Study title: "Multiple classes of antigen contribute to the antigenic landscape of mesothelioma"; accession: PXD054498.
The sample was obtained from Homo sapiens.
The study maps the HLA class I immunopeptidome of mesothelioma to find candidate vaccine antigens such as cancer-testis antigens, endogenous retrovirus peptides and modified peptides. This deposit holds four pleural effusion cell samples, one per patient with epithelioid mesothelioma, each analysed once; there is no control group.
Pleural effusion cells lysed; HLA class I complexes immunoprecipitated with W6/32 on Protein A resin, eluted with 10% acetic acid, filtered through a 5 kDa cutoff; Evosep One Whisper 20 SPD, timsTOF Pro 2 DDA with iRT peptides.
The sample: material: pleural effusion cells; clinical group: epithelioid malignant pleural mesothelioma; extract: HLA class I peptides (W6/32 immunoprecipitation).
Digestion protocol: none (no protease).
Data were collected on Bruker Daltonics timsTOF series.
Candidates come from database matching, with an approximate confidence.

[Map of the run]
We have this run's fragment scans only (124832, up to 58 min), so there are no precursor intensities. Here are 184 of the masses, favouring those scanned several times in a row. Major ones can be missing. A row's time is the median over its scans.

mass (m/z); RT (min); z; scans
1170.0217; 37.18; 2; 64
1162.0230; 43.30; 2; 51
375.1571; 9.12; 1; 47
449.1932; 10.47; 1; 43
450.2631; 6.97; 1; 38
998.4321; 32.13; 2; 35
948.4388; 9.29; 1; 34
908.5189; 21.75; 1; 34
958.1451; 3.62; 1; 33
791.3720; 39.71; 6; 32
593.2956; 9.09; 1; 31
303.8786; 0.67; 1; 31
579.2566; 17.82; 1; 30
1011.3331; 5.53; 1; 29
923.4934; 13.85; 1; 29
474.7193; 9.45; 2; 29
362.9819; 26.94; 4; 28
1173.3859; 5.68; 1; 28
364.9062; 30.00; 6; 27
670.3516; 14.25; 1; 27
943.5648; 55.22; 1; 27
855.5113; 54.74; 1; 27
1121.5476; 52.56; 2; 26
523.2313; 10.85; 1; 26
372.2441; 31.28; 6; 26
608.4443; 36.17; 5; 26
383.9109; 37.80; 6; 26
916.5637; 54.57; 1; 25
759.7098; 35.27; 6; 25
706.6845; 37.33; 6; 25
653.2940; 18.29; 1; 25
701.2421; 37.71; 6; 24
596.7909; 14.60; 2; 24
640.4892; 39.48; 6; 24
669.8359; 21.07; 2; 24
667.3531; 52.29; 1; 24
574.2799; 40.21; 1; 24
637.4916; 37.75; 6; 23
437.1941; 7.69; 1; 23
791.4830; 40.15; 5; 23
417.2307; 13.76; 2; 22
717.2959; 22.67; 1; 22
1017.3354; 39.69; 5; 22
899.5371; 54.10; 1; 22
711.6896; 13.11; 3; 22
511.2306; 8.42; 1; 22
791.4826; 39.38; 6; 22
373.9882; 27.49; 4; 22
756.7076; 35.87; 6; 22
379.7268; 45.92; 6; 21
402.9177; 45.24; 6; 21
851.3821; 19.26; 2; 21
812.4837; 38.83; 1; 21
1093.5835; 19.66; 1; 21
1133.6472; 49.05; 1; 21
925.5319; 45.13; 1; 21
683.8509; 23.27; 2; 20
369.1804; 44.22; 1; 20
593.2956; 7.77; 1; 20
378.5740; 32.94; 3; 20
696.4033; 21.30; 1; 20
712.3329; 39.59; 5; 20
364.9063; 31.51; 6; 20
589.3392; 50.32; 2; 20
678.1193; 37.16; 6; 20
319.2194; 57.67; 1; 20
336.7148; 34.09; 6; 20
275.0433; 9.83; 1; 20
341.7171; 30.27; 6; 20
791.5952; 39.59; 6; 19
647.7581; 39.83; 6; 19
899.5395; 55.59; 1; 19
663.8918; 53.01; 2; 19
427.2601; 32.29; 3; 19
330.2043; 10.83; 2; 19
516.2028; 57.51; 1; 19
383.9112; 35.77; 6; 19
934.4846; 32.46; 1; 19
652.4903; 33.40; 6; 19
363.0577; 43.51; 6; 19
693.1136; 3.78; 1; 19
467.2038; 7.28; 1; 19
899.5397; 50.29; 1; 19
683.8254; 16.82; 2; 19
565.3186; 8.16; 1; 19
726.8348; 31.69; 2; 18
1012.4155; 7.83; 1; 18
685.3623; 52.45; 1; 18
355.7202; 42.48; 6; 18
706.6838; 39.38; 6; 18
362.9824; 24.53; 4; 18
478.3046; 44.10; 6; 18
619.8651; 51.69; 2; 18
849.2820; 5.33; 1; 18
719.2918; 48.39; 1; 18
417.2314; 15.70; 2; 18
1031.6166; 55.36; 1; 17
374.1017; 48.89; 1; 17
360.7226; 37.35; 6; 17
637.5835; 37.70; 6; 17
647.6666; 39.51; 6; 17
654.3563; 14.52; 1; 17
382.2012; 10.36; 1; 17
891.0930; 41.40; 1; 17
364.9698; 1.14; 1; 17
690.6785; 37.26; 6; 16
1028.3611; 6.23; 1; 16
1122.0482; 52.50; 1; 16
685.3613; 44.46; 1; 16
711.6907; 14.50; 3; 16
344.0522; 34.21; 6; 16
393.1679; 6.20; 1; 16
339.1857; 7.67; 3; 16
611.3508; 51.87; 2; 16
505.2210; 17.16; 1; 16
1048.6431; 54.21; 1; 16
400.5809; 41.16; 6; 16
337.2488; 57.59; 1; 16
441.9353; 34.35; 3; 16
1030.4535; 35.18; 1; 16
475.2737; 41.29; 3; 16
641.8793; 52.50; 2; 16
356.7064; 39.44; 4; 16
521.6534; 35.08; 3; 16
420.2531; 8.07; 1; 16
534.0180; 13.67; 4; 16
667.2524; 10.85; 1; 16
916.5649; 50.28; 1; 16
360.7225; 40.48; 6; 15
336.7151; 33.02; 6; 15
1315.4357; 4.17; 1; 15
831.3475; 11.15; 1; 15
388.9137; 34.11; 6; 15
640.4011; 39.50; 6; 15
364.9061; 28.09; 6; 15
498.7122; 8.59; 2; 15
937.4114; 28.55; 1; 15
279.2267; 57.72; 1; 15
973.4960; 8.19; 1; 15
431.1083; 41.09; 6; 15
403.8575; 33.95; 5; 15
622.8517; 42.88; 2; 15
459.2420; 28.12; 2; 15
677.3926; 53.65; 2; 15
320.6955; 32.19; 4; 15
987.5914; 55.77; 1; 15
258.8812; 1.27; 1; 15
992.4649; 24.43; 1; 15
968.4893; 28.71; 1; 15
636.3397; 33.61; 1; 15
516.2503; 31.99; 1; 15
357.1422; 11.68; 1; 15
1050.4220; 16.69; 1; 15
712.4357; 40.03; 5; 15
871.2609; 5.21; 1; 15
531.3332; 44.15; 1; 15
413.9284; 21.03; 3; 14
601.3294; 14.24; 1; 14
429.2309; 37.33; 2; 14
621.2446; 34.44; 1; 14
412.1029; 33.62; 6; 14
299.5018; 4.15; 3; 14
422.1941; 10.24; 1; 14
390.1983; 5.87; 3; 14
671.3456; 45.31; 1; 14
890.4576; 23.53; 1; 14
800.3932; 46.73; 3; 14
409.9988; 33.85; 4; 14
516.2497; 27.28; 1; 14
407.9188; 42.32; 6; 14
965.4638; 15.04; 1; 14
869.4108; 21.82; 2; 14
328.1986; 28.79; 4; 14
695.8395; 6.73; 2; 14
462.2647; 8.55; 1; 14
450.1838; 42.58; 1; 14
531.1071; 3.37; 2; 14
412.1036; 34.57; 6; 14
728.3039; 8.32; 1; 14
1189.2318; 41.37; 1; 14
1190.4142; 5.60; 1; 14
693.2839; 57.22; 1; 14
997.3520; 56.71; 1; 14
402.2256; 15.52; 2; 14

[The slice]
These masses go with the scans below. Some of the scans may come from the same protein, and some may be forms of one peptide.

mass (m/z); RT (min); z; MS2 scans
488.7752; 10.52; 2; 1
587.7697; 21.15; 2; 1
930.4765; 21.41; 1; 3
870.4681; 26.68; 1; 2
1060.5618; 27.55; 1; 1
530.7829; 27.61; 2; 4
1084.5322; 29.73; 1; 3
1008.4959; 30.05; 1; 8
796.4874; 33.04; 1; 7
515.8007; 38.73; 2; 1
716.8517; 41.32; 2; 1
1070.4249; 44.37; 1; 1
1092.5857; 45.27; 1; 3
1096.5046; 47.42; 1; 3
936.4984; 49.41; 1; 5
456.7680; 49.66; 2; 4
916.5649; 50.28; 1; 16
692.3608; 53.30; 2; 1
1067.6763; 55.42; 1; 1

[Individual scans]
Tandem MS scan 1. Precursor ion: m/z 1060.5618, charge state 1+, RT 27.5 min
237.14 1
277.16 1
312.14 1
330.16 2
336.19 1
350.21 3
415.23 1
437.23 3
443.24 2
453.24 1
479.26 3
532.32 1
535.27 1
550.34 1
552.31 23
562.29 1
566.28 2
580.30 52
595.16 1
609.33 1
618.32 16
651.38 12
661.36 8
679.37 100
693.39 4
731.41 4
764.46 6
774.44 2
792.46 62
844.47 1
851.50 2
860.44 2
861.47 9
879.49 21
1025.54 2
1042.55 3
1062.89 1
Proposed sequence: VTELHVISY
Certainty: high, 99%
Source protein: E3 ubiquitin-protein ligase RNF213 (RNF213, Q63HN8)
Marked peaks: y5 (618.32) | y6 (731.41) | y7 (860.44) | b3 (330.16) | b4 (443.24) | b5 (580.30) | b6 (679.37) | b7 (792.46) | b8 (879.49) | b5-H2O (562.29) | b6-H2O (661.36) | b7-H2O (774.44) | b8-H2O (861.47) | a5 (552.31) | a6 (651.38) | a7 (764.46) | a8 (851.50) | parent-H2O (1042.55) | int(LHV) (350.21) | int(ELHV) (479.26)

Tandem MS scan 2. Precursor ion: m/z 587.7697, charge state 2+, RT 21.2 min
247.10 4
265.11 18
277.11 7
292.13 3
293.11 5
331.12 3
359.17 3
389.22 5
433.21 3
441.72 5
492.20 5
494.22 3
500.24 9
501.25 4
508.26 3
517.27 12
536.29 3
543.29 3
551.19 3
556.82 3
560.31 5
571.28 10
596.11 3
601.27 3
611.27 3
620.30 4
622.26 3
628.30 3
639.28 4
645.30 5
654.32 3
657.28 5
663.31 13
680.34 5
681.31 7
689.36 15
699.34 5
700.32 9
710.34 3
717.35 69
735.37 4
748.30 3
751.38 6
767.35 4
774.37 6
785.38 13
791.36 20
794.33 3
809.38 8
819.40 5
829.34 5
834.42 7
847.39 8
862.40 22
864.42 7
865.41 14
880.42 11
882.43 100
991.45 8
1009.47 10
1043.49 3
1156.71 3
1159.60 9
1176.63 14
Proposed sequence: EYPKYQAEF
Certainty: high, 99%
Source protein: Leukocyte immunoglobulin-like receptor subfamily B member 2 (LILRB2, Q8N423) (or a close relative)
Marked peaks: y4 (494.22) | y5 (657.28) | y6 (785.38) | y7 (882.43) | y7++ (441.72) | b2 (293.11) | b5 (681.31) | b6 (809.38) | b7 (880.42) | b8 (1009.47) | y2-H2O (277.11) | y5-H2O (639.28) | y7-H2O (864.42) | y7-NH3 (865.41) | y7-NH3++ (433.21) | b4-H2O (500.24) | b5-H2O (663.31) | b6-H2O (791.36) | b7-H2O (862.40) | b8-H2O (991.45) | a2 (265.11) | int(YQ) (292.13) | int(YPK) (389.22) | int(YQAE) (492.20) | int(PKYQ) (517.27) | int(PKYQAE) (717.35) | b4-H2O isotope (501.25)

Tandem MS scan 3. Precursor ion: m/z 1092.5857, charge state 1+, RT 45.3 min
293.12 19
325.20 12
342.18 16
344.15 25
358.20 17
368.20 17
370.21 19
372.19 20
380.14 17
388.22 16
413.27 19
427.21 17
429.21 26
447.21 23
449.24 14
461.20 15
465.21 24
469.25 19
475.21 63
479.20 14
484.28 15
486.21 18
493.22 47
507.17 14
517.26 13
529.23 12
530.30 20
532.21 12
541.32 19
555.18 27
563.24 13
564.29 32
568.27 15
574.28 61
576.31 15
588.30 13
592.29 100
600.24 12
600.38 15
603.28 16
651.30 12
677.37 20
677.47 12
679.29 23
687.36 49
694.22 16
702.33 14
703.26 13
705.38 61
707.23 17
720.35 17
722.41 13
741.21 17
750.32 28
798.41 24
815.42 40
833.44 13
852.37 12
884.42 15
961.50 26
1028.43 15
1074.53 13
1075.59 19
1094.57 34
Proposed sequence: EYSIVIQQL
Certainty: high, 99%
Source protein: Dolichyl-diphosphooligosaccharide--protein glycosyltransferase 48 kDa subunit (DDOST, P39656)
Marked peaks: y3 (388.22) | y5 (600.38) | b2 (293.12) | b3 (380.14) | b4 (493.22) | b5 (592.29) | b6 (705.38) | b7 (833.44) | b8 (961.50) | y3-H2O (370.21) | y4-NH3 (484.28) | b4-H2O (475.21) | b5-H2O (574.28) | b6-H2O (687.36) | b7-H2O (815.42) | parent-NH3 (1075.59) | int(SIVI) (413.27)

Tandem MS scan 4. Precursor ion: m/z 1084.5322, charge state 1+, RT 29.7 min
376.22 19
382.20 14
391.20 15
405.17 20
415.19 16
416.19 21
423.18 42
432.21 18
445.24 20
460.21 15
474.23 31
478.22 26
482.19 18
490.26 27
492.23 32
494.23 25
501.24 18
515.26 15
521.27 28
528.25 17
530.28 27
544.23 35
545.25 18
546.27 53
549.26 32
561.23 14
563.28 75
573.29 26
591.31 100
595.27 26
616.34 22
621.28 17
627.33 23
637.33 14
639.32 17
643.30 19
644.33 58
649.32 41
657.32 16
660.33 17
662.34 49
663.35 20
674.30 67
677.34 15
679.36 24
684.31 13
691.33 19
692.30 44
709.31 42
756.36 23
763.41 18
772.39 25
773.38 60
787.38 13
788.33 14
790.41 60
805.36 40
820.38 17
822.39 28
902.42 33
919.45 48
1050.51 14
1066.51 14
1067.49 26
Proposed sequence: VYINTAQEF
Certainty: high, 99%
Source protein: Deoxyhypusine synthase (DHPS, P49366)
Marked peaks: y3 (423.18) | y4 (494.23) | y5 (595.27) | y6 (709.31) | y7 (822.39) | b3 (376.22) | b4 (490.26) | b5 (591.31) | b6 (662.34) | b7 (790.41) | b8 (919.45) | y3-H2O (405.17) | y7-NH3 (805.36) | b5-H2O (573.29) | b6-H2O (644.33) | b7-H2O (772.39) | b7-NH3 (773.38) | b8-NH3 (902.42) | parent-H2O (1066.51) | parent-NH3 (1067.49) | int(YIN) (391.20) | int(NTAQ) (415.19) | b6 isotope (663.35)

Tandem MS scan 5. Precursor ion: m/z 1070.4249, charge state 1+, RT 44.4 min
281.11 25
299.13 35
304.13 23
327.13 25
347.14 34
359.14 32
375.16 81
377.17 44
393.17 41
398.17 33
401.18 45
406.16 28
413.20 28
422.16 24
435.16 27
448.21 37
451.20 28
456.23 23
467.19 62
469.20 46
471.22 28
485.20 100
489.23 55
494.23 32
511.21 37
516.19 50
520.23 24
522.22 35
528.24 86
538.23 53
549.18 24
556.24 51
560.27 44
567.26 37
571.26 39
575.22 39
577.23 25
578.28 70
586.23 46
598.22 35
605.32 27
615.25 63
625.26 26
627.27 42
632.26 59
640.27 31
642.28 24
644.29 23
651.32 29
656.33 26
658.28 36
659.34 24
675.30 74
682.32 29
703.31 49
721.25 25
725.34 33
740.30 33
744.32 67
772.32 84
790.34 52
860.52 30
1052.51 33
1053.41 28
Proposed sequence: YYASAFSMM
Certainty: high, 99%
Source protein: Dolichyl-diphosphooligosaccharide--protein glycosyltransferase 48 kDa subunit (DDOST, P39656)
Marked peaks: y5 (586.23) | b2 (327.13) | b3 (398.17) | b4 (485.20) | b5 (556.24) | b6 (703.31) | b7 (790.34) | b4-H2O (467.19) | b5-H2O (538.23) | b7-H2O (772.32) | a5 (528.24) | a6 (675.30) | parent-NH3 (1053.41) | int(YASA) (393.17)

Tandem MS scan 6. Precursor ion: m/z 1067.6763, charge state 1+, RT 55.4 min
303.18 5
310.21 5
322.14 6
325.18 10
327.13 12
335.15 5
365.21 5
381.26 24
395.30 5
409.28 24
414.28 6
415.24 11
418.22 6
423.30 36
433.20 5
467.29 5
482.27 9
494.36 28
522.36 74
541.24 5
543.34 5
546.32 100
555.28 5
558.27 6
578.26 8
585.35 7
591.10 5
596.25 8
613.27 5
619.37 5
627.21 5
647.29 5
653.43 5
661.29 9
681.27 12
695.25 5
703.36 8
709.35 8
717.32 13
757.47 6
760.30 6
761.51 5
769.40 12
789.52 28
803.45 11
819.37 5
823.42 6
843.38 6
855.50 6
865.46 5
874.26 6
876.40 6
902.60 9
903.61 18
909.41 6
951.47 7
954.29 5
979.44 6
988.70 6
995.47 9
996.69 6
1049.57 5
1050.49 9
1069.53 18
Proposed sequence: IPVLVPGIIF
Certainty: high, 99%
Source protein: Cullin-associated NEDD8-dissociated protein 1 (CAND1, Q86VP6)
Marked peaks: y5 (546.32) | b3 (310.21) | b4 (423.30) | b5 (522.36) | b8 (789.52) | b9 (902.60) | a4 (395.30) | a5 (494.36) | int(PVLV) (409.28)

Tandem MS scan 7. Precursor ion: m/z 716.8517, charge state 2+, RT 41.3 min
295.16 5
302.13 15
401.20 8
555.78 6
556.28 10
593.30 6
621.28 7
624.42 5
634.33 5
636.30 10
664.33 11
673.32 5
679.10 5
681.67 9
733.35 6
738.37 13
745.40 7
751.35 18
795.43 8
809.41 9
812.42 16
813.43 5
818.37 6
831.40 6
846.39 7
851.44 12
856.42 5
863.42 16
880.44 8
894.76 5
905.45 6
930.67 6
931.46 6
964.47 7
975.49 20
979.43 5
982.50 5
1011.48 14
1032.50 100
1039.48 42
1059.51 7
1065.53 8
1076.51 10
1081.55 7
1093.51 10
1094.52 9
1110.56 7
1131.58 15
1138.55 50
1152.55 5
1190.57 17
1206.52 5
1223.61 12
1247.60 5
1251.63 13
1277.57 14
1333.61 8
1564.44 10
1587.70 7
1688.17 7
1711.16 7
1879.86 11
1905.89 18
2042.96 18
Proposed sequence: VSDVGYDRFVLY
Certainty: high, 99%
Source protein: Leukocyte immunoglobulin-like receptor subfamily B member 2 (LILRB2, Q8N423) (or a close relative)
Marked peaks: y2 (295.16) | y6 (812.42) | y7 (975.49) | y8 (1032.50) | y9 (1131.58) | y11 (1333.61) | b3 (302.13) | b4 (401.20) | b6 (621.28) | b9 (1039.48) | b10 (1138.55) | b11 (1251.63) | a6 (593.30) | a9 (1011.48) | a10 (1110.56) | y6 isotope (813.43)

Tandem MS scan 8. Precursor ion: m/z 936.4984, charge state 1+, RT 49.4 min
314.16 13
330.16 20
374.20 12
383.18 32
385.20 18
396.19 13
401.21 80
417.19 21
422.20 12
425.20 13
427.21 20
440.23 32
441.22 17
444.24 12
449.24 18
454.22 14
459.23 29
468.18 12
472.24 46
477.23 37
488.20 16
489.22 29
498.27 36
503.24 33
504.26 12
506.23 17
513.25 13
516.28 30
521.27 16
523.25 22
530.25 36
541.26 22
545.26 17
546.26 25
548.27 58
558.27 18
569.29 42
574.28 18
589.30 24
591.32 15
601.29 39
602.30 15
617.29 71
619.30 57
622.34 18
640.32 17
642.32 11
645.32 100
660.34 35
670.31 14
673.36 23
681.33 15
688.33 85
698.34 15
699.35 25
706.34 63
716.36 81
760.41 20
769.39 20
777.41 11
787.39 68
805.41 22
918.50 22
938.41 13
Proposed sequence: FSLEAASVL
Certainty: high, 99%
Source protein: Scavenger receptor cysteine-rich type 1 protein M130 (CD163, Q86VB7)
Marked peaks: b4 (477.23) | b5 (548.27) | b6 (619.30) | b7 (706.34) | b8 (805.41) | b5-H2O (530.25) | b6-H2O (601.29) | b7-H2O (688.33) | b8-H2O (787.39) | a4 (449.24) | a6 (591.32) | a8 (777.41) | parent-H2O (918.50) | int(SLE) (330.16) | b6-H2O isotope (602.30)

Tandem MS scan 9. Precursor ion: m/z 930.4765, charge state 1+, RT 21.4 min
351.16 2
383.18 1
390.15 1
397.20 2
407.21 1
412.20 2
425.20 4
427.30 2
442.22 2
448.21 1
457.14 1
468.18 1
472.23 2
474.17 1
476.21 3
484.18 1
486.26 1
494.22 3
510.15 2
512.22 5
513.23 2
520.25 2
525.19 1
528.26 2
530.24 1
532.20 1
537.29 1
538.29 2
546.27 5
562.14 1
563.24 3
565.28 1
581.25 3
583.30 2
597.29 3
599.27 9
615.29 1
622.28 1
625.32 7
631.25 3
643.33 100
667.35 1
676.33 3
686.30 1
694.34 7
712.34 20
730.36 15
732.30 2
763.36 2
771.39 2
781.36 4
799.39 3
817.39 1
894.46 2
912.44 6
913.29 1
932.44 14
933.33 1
Proposed sequence: LSSPPTESL
Certainty: high, 99%
Source protein: Protein transport protein Sec16A (SEC16A, O15027)
Marked peaks: y5 (546.27) | y6 (643.33) | y7 (730.36) | y8 (817.39) | b6 (583.30) | b7 (712.34) | b8 (799.39) | y5-H2O (528.26) | y6-H2O (625.32) | b7-H2O (694.34) | b8-H2O (781.36) | a8 (771.39) | parent-H2O (912.44) | int(SPPT) (383.18) | int(PPTE) (425.20) | int(PPTES) (512.22) | int(PPTES) isotope (513.23)

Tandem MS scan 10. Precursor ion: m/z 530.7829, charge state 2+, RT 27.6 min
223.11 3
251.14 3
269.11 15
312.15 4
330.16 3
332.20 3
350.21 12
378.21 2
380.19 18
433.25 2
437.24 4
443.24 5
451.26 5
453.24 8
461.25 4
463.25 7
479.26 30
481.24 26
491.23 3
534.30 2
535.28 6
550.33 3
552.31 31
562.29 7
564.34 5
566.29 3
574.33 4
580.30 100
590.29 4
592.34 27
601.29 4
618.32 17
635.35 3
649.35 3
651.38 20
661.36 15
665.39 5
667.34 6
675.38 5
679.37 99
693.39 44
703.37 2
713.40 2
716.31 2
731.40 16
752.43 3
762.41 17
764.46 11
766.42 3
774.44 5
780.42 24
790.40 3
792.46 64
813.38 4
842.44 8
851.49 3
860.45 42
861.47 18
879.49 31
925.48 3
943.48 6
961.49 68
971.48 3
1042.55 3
The same neutral mass as scan 1, in a different charge state and at about the same time. Shared peaks include scan 1's b4, b5, b6, b7, b8, y5, y6 and y7.
Proposed sequence: VTELHVISY
Certainty: high, 99%
Source protein: E3 ubiquitin-protein ligase RNF213 (RNF213, Q63HN8)
Marked peaks: y2 (269.11) | y5 (618.32) | y6 (731.40) | y7 (860.45) | y8 (961.49) | b3 (330.16) | b4 (443.24) | b5 (580.30) | b6 (679.37) | b7 (792.46) | b8 (879.49) | y4-H2O (463.25) | y6-H2O (713.40) | y7-H2O (842.44) | y8-H2O (943.48) | b3-H2O (312.15) | b5-H2O (562.29) | b6-H2O (661.36) | b7-H2O (774.44) | b8-H2O (861.47) | a5 (552.31) | a6 (651.38) | a7 (764.46) | a8 (851.49) | int(LH) (251.14) | int(LHV) (350.21) | int(ELH) (380.19) | int(HVIS) (437.24) | int(ELHV) (479.26) | int(TELH) (481.24)

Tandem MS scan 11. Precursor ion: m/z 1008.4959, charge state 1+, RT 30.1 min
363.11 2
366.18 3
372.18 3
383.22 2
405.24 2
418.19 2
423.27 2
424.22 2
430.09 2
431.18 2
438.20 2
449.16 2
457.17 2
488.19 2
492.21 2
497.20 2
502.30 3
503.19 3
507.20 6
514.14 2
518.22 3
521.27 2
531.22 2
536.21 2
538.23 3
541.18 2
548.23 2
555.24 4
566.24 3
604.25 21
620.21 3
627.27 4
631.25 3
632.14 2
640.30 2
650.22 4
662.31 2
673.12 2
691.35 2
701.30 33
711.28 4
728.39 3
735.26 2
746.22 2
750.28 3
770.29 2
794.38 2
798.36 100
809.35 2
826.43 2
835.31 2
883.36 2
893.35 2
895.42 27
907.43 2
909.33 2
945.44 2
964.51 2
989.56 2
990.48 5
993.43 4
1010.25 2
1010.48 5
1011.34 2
Proposed sequence: IPPPPPEDF
Certainty: high, 99%
Source protein: Zyxin (ZYX, Q15942)
Marked peaks: y4 (507.20) | y5 (604.25) | y6 (701.30) | y7 (798.36) | y8 (895.42) | b4 (405.24) | b5 (502.30) | b7 (728.39) | parent-H2O (990.48)

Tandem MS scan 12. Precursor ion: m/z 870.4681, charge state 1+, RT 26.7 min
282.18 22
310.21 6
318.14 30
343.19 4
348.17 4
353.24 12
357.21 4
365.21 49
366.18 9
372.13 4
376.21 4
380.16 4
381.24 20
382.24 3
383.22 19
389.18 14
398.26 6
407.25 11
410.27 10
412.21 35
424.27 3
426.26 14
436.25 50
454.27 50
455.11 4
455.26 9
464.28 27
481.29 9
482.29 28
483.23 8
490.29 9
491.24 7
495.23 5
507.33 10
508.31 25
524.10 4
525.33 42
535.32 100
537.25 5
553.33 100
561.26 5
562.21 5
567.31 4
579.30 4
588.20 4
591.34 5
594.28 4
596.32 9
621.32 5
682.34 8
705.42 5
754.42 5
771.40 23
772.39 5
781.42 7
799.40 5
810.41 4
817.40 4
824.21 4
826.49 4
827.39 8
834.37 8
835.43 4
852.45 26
Proposed sequence: VPLATAPMA
Certainty: high, 99%
Source protein: Coatomer subunit gamma-1 (COPG1, Q9Y678)
Marked peaks: y3 (318.14) | y4 (389.18) | y6 (561.26) | y8 (771.40) | b3 (310.21) | b4 (381.24) | b5 (482.29) | b6 (553.33) | b8 (781.42) | b5-H2O (464.28) | b6-H2O (535.32) | a6 (525.33) | parent-H2O (852.45) | int(PLA) (282.18) | int(LATA) (357.21) | int(PLAT) (383.22) | int(PLATA) (454.27) | b4 isotope (382.24)

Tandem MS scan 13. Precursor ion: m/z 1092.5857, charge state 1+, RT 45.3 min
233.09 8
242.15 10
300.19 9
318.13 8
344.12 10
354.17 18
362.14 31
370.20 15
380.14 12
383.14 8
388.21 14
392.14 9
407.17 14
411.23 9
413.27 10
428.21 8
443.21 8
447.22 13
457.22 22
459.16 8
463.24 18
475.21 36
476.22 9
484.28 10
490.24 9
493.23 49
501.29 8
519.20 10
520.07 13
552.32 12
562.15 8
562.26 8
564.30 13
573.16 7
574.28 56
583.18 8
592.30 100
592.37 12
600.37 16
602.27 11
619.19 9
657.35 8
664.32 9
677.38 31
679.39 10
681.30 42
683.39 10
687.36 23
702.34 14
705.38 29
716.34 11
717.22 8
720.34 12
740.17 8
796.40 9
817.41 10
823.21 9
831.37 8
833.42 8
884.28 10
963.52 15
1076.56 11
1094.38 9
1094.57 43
The same precursor as scan 3 and at about the same time. Recurring here: scan 3's b3, b4, b5, b6, y3 and y5.
Proposed sequence: EYSIVIQQL
Certainty: high, 99%
Source protein: Dolichyl-diphosphooligosaccharide--protein glycosyltransferase 48 kDa subunit (DDOST, P39656)
Marked peaks: y3 (388.21) | y4 (501.29) | y5 (600.37) | y8 (963.52) | b3 (380.14) | b4 (493.23) | b5 (592.30) | b6 (705.38) | b7 (833.42) | y2-H2O (242.15) | y4-NH3 (484.28) | b4-H2O (475.21) | b5-H2O (574.28) | b6-H2O (687.36) | a5 (564.30) | a6 (677.38) | int(SIV) (300.19) | int(SIVI) (413.27) | b4-H2O isotope (476.22)

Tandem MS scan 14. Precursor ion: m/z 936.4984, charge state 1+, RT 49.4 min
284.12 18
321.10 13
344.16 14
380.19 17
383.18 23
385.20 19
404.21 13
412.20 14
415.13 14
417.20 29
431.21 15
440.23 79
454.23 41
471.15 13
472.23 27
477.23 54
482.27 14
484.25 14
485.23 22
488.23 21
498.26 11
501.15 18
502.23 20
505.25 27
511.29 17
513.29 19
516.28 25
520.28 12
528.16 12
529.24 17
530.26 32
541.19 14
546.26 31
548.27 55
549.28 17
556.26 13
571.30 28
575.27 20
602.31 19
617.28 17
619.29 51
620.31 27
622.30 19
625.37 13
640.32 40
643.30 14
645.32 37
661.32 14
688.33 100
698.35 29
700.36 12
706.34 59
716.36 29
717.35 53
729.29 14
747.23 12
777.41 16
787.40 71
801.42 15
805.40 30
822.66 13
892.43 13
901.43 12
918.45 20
Same precursor as scan 8 and at about the same time. The peaks in common include scan 8's b4, b5, b6, b7 and b8.
Proposed sequence: FSLEAASVL
Certainty: high, 99%
Source protein: Scavenger receptor cysteine-rich type 1 protein M130 (CD163, Q86VB7)
Marked peaks: b4 (477.23) | b5 (548.27) | b6 (619.29) | b7 (706.34) | b8 (805.40) | y6-H2O (571.30) | b5-H2O (530.26) | b7-H2O (688.33) | b8-H2O (787.40) | a5 (520.28) | a8 (777.41) | parent-H2O (918.45) | b5 isotope (549.28)

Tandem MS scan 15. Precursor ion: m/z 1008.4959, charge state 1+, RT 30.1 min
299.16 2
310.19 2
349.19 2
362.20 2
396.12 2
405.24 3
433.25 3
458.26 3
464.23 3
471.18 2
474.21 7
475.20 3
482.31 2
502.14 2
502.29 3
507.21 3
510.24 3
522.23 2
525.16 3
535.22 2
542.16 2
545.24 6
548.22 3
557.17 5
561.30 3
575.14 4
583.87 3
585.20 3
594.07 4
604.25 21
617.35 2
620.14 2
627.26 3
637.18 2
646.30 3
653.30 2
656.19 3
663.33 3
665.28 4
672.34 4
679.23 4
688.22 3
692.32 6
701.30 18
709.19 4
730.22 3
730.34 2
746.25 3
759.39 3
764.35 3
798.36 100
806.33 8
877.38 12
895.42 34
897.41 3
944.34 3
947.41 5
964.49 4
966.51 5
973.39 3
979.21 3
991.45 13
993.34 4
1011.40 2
The same precursor as scan 11 and at about the same time. Recurring here: that scan's b4, y4, y5, y6, y7 and y8.
Proposed sequence: IPPPPPEDF
Certainty: high, 98%
Source protein: Zyxin (ZYX, Q15942)
Marked peaks: y4 (507.21) | y5 (604.25) | y6 (701.30) | y7 (798.36) | y8 (895.42) | b4 (405.24) | b5 (502.29) | y8-H2O (877.38) | parent-NH3 (991.45)

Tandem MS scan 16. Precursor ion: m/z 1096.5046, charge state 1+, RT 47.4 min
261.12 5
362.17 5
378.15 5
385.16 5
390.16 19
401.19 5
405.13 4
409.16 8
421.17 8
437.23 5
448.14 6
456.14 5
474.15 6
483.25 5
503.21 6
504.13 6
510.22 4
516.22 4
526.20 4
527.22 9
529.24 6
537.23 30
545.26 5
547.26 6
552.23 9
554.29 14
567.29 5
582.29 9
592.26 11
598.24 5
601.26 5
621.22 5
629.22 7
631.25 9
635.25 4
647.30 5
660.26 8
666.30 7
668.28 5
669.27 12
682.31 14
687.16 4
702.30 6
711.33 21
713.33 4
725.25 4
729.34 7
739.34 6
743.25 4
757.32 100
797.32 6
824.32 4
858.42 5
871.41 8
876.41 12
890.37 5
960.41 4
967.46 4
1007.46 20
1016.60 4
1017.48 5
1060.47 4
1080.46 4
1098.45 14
Proposed sequence: EPIPYEFMA
Certainty: high, 99%
Source protein: Large ribosomal subunit protein eL21 (RPL21, P46778)
Marked peaks: y5 (660.26) | y6 (757.32) | y8 (967.46) | b4 (437.23) | b6 (729.34) | b7 (876.41) | b8 (1007.46) | b5-H2O (582.29) | b6-H2O (711.33) | b7-H2O (858.42) | int(PYE) (390.16) | int(PYEF) (537.23) | int(PYEFM) (668.28)

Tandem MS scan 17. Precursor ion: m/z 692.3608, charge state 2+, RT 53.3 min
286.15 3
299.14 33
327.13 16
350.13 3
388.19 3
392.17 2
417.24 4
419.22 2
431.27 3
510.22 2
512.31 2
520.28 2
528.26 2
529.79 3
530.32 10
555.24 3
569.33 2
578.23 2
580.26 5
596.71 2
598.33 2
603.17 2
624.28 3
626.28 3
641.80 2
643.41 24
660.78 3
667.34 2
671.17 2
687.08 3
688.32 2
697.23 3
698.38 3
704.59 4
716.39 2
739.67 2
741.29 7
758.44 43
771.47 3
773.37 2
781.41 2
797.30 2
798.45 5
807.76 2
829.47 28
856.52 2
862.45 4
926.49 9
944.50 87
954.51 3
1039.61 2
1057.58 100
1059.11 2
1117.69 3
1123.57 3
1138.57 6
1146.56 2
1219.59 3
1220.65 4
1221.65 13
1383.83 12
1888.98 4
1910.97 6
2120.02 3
Proposed sequence: YYIDADLLREI
Certainty: high, 99%
Source protein: Nucleoporin p54 (NUP54, Q7Z3B4)
Marked peaks: y3 (417.24) | y4 (530.32) | y5 (643.41) | y6 (758.44) | y7 (829.47) | y8 (944.50) | y9 (1057.58) | y10 (1220.65) | b2 (327.13) | b4 (555.24) | b5 (626.28) | b9 (1123.57) | y4-H2O (512.31) | y8-H2O (926.49) | y9-H2O++ (520.28) | a2 (299.14) | int(RE) (286.15) | int(YID) (392.17)

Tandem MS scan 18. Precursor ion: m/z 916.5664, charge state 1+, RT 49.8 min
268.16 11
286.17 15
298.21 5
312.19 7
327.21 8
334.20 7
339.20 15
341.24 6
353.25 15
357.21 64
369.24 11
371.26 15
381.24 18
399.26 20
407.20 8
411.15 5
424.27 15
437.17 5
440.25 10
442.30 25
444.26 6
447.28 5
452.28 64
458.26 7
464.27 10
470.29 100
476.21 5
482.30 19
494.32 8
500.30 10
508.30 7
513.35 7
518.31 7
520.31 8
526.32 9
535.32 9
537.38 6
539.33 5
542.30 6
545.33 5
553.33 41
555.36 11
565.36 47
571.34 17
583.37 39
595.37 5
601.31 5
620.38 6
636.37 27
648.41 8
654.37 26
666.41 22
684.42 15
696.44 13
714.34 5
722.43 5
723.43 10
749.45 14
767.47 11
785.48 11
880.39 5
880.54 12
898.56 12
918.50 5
Proposed sequence: IATLAITTL
Certainty: high, 98%
Source protein: Coatomer subunit gamma-1 (COPG1, Q9Y678) (or a close relative)
Marked peaks: y3 (334.20) | y4 (447.28) | y5 (518.31) | b3 (286.17) | b4 (399.26) | b5 (470.29) | b6 (583.37) | b7 (684.42) | b8 (785.48) | y5-H2O (500.30) | b4-H2O (381.24) | b5-H2O (452.28) | b6-H2O (565.36) | b7-H2O (666.41) | b8-H2O (767.47) | a4 (371.26) | a5 (442.30) | parent-H2O (898.56) | int(LAI) (298.21) | int(ATLA) (357.21)

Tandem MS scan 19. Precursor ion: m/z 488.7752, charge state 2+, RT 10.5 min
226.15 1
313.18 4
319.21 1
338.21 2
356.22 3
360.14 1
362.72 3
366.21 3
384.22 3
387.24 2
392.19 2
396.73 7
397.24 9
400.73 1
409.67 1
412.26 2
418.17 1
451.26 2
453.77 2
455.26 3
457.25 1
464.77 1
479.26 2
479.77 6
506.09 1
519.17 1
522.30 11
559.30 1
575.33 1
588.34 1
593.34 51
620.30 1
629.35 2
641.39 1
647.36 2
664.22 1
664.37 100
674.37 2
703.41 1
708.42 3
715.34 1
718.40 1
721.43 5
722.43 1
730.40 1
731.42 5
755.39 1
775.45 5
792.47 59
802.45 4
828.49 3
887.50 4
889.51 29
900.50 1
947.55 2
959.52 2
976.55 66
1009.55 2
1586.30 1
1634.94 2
Proposed sequence: SPKAALRYA
Certainty: high, 99%
Source protein: Coatomer subunit gamma-1 (COPG1, Q9Y678)
Marked peaks: y4 (522.30) | y5 (593.34) | y6 (664.37) | y7 (792.47) | y7++ (396.73) | y8 (889.51) | b3 (313.18) | b4 (384.22) | b5 (455.26) | b7++ (362.72) | b8 (887.50) | y3-NH3 (392.19) | y7-NH3 (775.45) | b4-H2O (366.21) | a4 (356.22) | parent-H2O++ (479.77) | parent (976.55) | int(PK) (226.15) | int(AALR) (412.26)

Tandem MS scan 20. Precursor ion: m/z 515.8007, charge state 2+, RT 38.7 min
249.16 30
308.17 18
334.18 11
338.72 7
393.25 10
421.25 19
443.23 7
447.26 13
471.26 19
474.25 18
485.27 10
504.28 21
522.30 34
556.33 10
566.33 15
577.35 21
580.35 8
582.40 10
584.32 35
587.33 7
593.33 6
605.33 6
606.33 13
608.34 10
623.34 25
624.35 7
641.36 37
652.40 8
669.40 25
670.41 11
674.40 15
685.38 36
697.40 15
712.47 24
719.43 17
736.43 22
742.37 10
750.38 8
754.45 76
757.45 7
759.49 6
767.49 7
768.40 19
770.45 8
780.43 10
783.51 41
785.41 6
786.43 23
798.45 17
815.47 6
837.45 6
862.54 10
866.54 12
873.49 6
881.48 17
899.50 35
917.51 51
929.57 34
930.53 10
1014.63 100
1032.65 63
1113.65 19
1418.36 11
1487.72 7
Proposed sequence: LYIGHLTTL
Certainty: high, 99%
Source protein: ELKS/Rab6-interacting/CAST family member 1 (ERC1, Q8IUD2)
Marked peaks: y6 (641.36) | y7 (754.45) | y8 (917.51) | b4 (447.26) | b5 (584.32) | b6 (697.40) | b7 (798.45) | b8 (899.50) | y5-H2O (566.33) | y6-H2O (623.34) | y7-H2O (736.43) | b7-H2O (780.43) | b8-H2O (881.48) | a2 (249.16) | a5 (556.33) | a7 (770.45) | int(IGH) (308.17) | int(IGHL) (421.25) | y6-H2O isotope (624.35)

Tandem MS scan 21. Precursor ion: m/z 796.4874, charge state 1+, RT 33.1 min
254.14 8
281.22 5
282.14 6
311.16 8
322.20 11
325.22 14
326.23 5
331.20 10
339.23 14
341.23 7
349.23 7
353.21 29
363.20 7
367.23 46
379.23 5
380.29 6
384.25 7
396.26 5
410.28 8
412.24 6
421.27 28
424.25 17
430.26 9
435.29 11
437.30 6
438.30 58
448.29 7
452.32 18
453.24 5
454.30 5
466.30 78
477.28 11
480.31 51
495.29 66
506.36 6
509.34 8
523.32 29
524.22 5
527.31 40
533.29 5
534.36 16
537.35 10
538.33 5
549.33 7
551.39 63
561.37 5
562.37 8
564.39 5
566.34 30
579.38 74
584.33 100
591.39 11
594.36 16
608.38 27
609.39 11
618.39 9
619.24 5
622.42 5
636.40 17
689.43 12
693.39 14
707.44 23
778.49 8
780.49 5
Proposed sequence: LVGPVLGAA
Certainty: high, 99%
Source protein: Disintegrin and metalloproteinase domain-containing protein 9 (ADAM9, Q13443)
Marked peaks: y4 (331.20) | y5 (430.26) | y6 (527.31) | y7 (584.33) | b4 (367.23) | b5 (466.30) | b6 (579.38) | b7 (636.40) | b8 (707.44) | b5-H2O (448.29) | b6-H2O (561.37) | b7-H2O (618.39) | b8-H2O (689.43) | a4 (339.23) | a5 (438.30) | a6 (551.39) | int(VGP) (254.14) | int(VGPV) (353.21)

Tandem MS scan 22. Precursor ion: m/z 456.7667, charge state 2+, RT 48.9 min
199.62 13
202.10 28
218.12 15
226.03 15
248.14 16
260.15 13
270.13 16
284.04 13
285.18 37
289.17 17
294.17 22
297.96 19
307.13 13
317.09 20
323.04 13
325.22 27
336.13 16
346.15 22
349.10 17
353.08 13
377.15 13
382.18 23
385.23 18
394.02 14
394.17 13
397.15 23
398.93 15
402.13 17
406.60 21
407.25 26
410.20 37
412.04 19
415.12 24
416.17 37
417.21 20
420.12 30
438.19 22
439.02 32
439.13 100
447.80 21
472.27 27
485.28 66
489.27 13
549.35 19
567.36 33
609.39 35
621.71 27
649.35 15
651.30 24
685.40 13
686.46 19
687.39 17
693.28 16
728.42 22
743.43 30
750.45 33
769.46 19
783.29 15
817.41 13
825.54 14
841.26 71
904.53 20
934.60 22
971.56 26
Proposed sequence: no peptide assigned

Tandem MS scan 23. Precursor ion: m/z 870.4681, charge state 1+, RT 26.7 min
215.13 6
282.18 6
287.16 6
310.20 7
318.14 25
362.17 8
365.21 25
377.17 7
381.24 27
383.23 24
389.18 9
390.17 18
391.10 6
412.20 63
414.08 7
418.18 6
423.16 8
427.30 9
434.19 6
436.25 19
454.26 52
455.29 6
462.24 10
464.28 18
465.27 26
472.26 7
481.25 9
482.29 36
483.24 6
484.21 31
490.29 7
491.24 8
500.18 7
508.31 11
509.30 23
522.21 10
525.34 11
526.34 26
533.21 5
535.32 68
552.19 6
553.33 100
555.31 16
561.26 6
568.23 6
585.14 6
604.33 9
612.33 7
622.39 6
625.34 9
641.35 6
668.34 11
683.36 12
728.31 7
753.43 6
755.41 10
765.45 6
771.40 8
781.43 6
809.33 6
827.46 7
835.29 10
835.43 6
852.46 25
The same precursor as scan 12 and at about the same time. Shared peaks include scan 12's b4, b5, b6, b8, y3, y4, y6 and y8.
Proposed sequence: VPLATAPMA
Certainty: high, 99%
Source protein: Coatomer subunit gamma-1 (COPG1, Q9Y678)
Marked peaks: y3 (318.14) | y4 (389.18) | y6 (561.26) | y8 (771.40) | b3 (310.20) | b4 (381.24) | b5 (482.29) | b6 (553.33) | b8 (781.43) | b5-H2O (464.28) | b6-H2O (535.32) | a6 (525.34) | a8 (753.43) | parent-H2O (852.46) | int(PLA) (282.18) | int(PLAT) (383.23) | int(PLATA) (454.26)

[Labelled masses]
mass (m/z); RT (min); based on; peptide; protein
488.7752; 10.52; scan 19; SPKAALRYA; COPG1
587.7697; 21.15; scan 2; EYPKYQAEF; LILRB2 (or a close relative)
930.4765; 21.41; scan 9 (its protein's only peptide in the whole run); LSSPPTESL; SEC16A (rests on one peptide)
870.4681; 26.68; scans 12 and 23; VPLATAPMA; COPG1
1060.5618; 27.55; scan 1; VTELHVISY; RNF213
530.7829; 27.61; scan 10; VTELHVISY; RNF213
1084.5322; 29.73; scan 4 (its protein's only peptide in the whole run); VYINTAQEF; DHPS (rests on one peptide)
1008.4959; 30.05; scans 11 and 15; IPPPPPEDF; ZYX
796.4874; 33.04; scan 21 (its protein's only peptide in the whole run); LVGPVLGAA; ADAM9 (rests on one peptide)
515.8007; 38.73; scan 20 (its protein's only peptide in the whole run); LYIGHLTTL; ERC1 (rests on one peptide)
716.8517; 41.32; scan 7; VSDVGYDRFVLY; LILRB2 (or a close relative)
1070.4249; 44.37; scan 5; YYASAFSMM; DDOST
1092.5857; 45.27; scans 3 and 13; EYSIVIQQL; DDOST
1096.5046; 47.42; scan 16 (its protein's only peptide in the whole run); EPIPYEFMA; RPL21 (rests on one peptide)
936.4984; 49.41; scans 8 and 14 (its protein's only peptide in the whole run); FSLEAASVL; CD163 (rests on one peptide)
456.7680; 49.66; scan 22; unknown; -
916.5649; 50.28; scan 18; IATLAITTL; COPG1 (or a close relative)
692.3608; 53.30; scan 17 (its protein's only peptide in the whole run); YYIDADLLREI; NUP54 (rests on one peptide)
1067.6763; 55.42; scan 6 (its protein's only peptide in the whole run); IPVLVPGIIF; CAND1 (rests on one peptide)

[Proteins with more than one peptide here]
- Scans 2 and 7: 2 peptides of Leukocyte immunoglobulin-like receptor subfamily B member 2 (LILRB2, Q8N423). These scans cover residues 246-257 and 373-381 of its 597 residues. Each could also come from a close relative.
- Scans 3, 5 and 13: 2 peptides of Dolichyl-diphosphooligosaccharide--protein glycosyltransferase 48 kDa subunit (DDOST, P39656). These scans cover residues 332-340 and 428-436 of its 456 residues.
- Scans 12, 18, 19 and 23: 3 peptides of Coatomer subunit gamma-1 (COPG1, Q9Y678). These scans cover residues 298-306, 340-348 and 579-587 of its 874 residues. 1 of the peptides could also come from a close relative.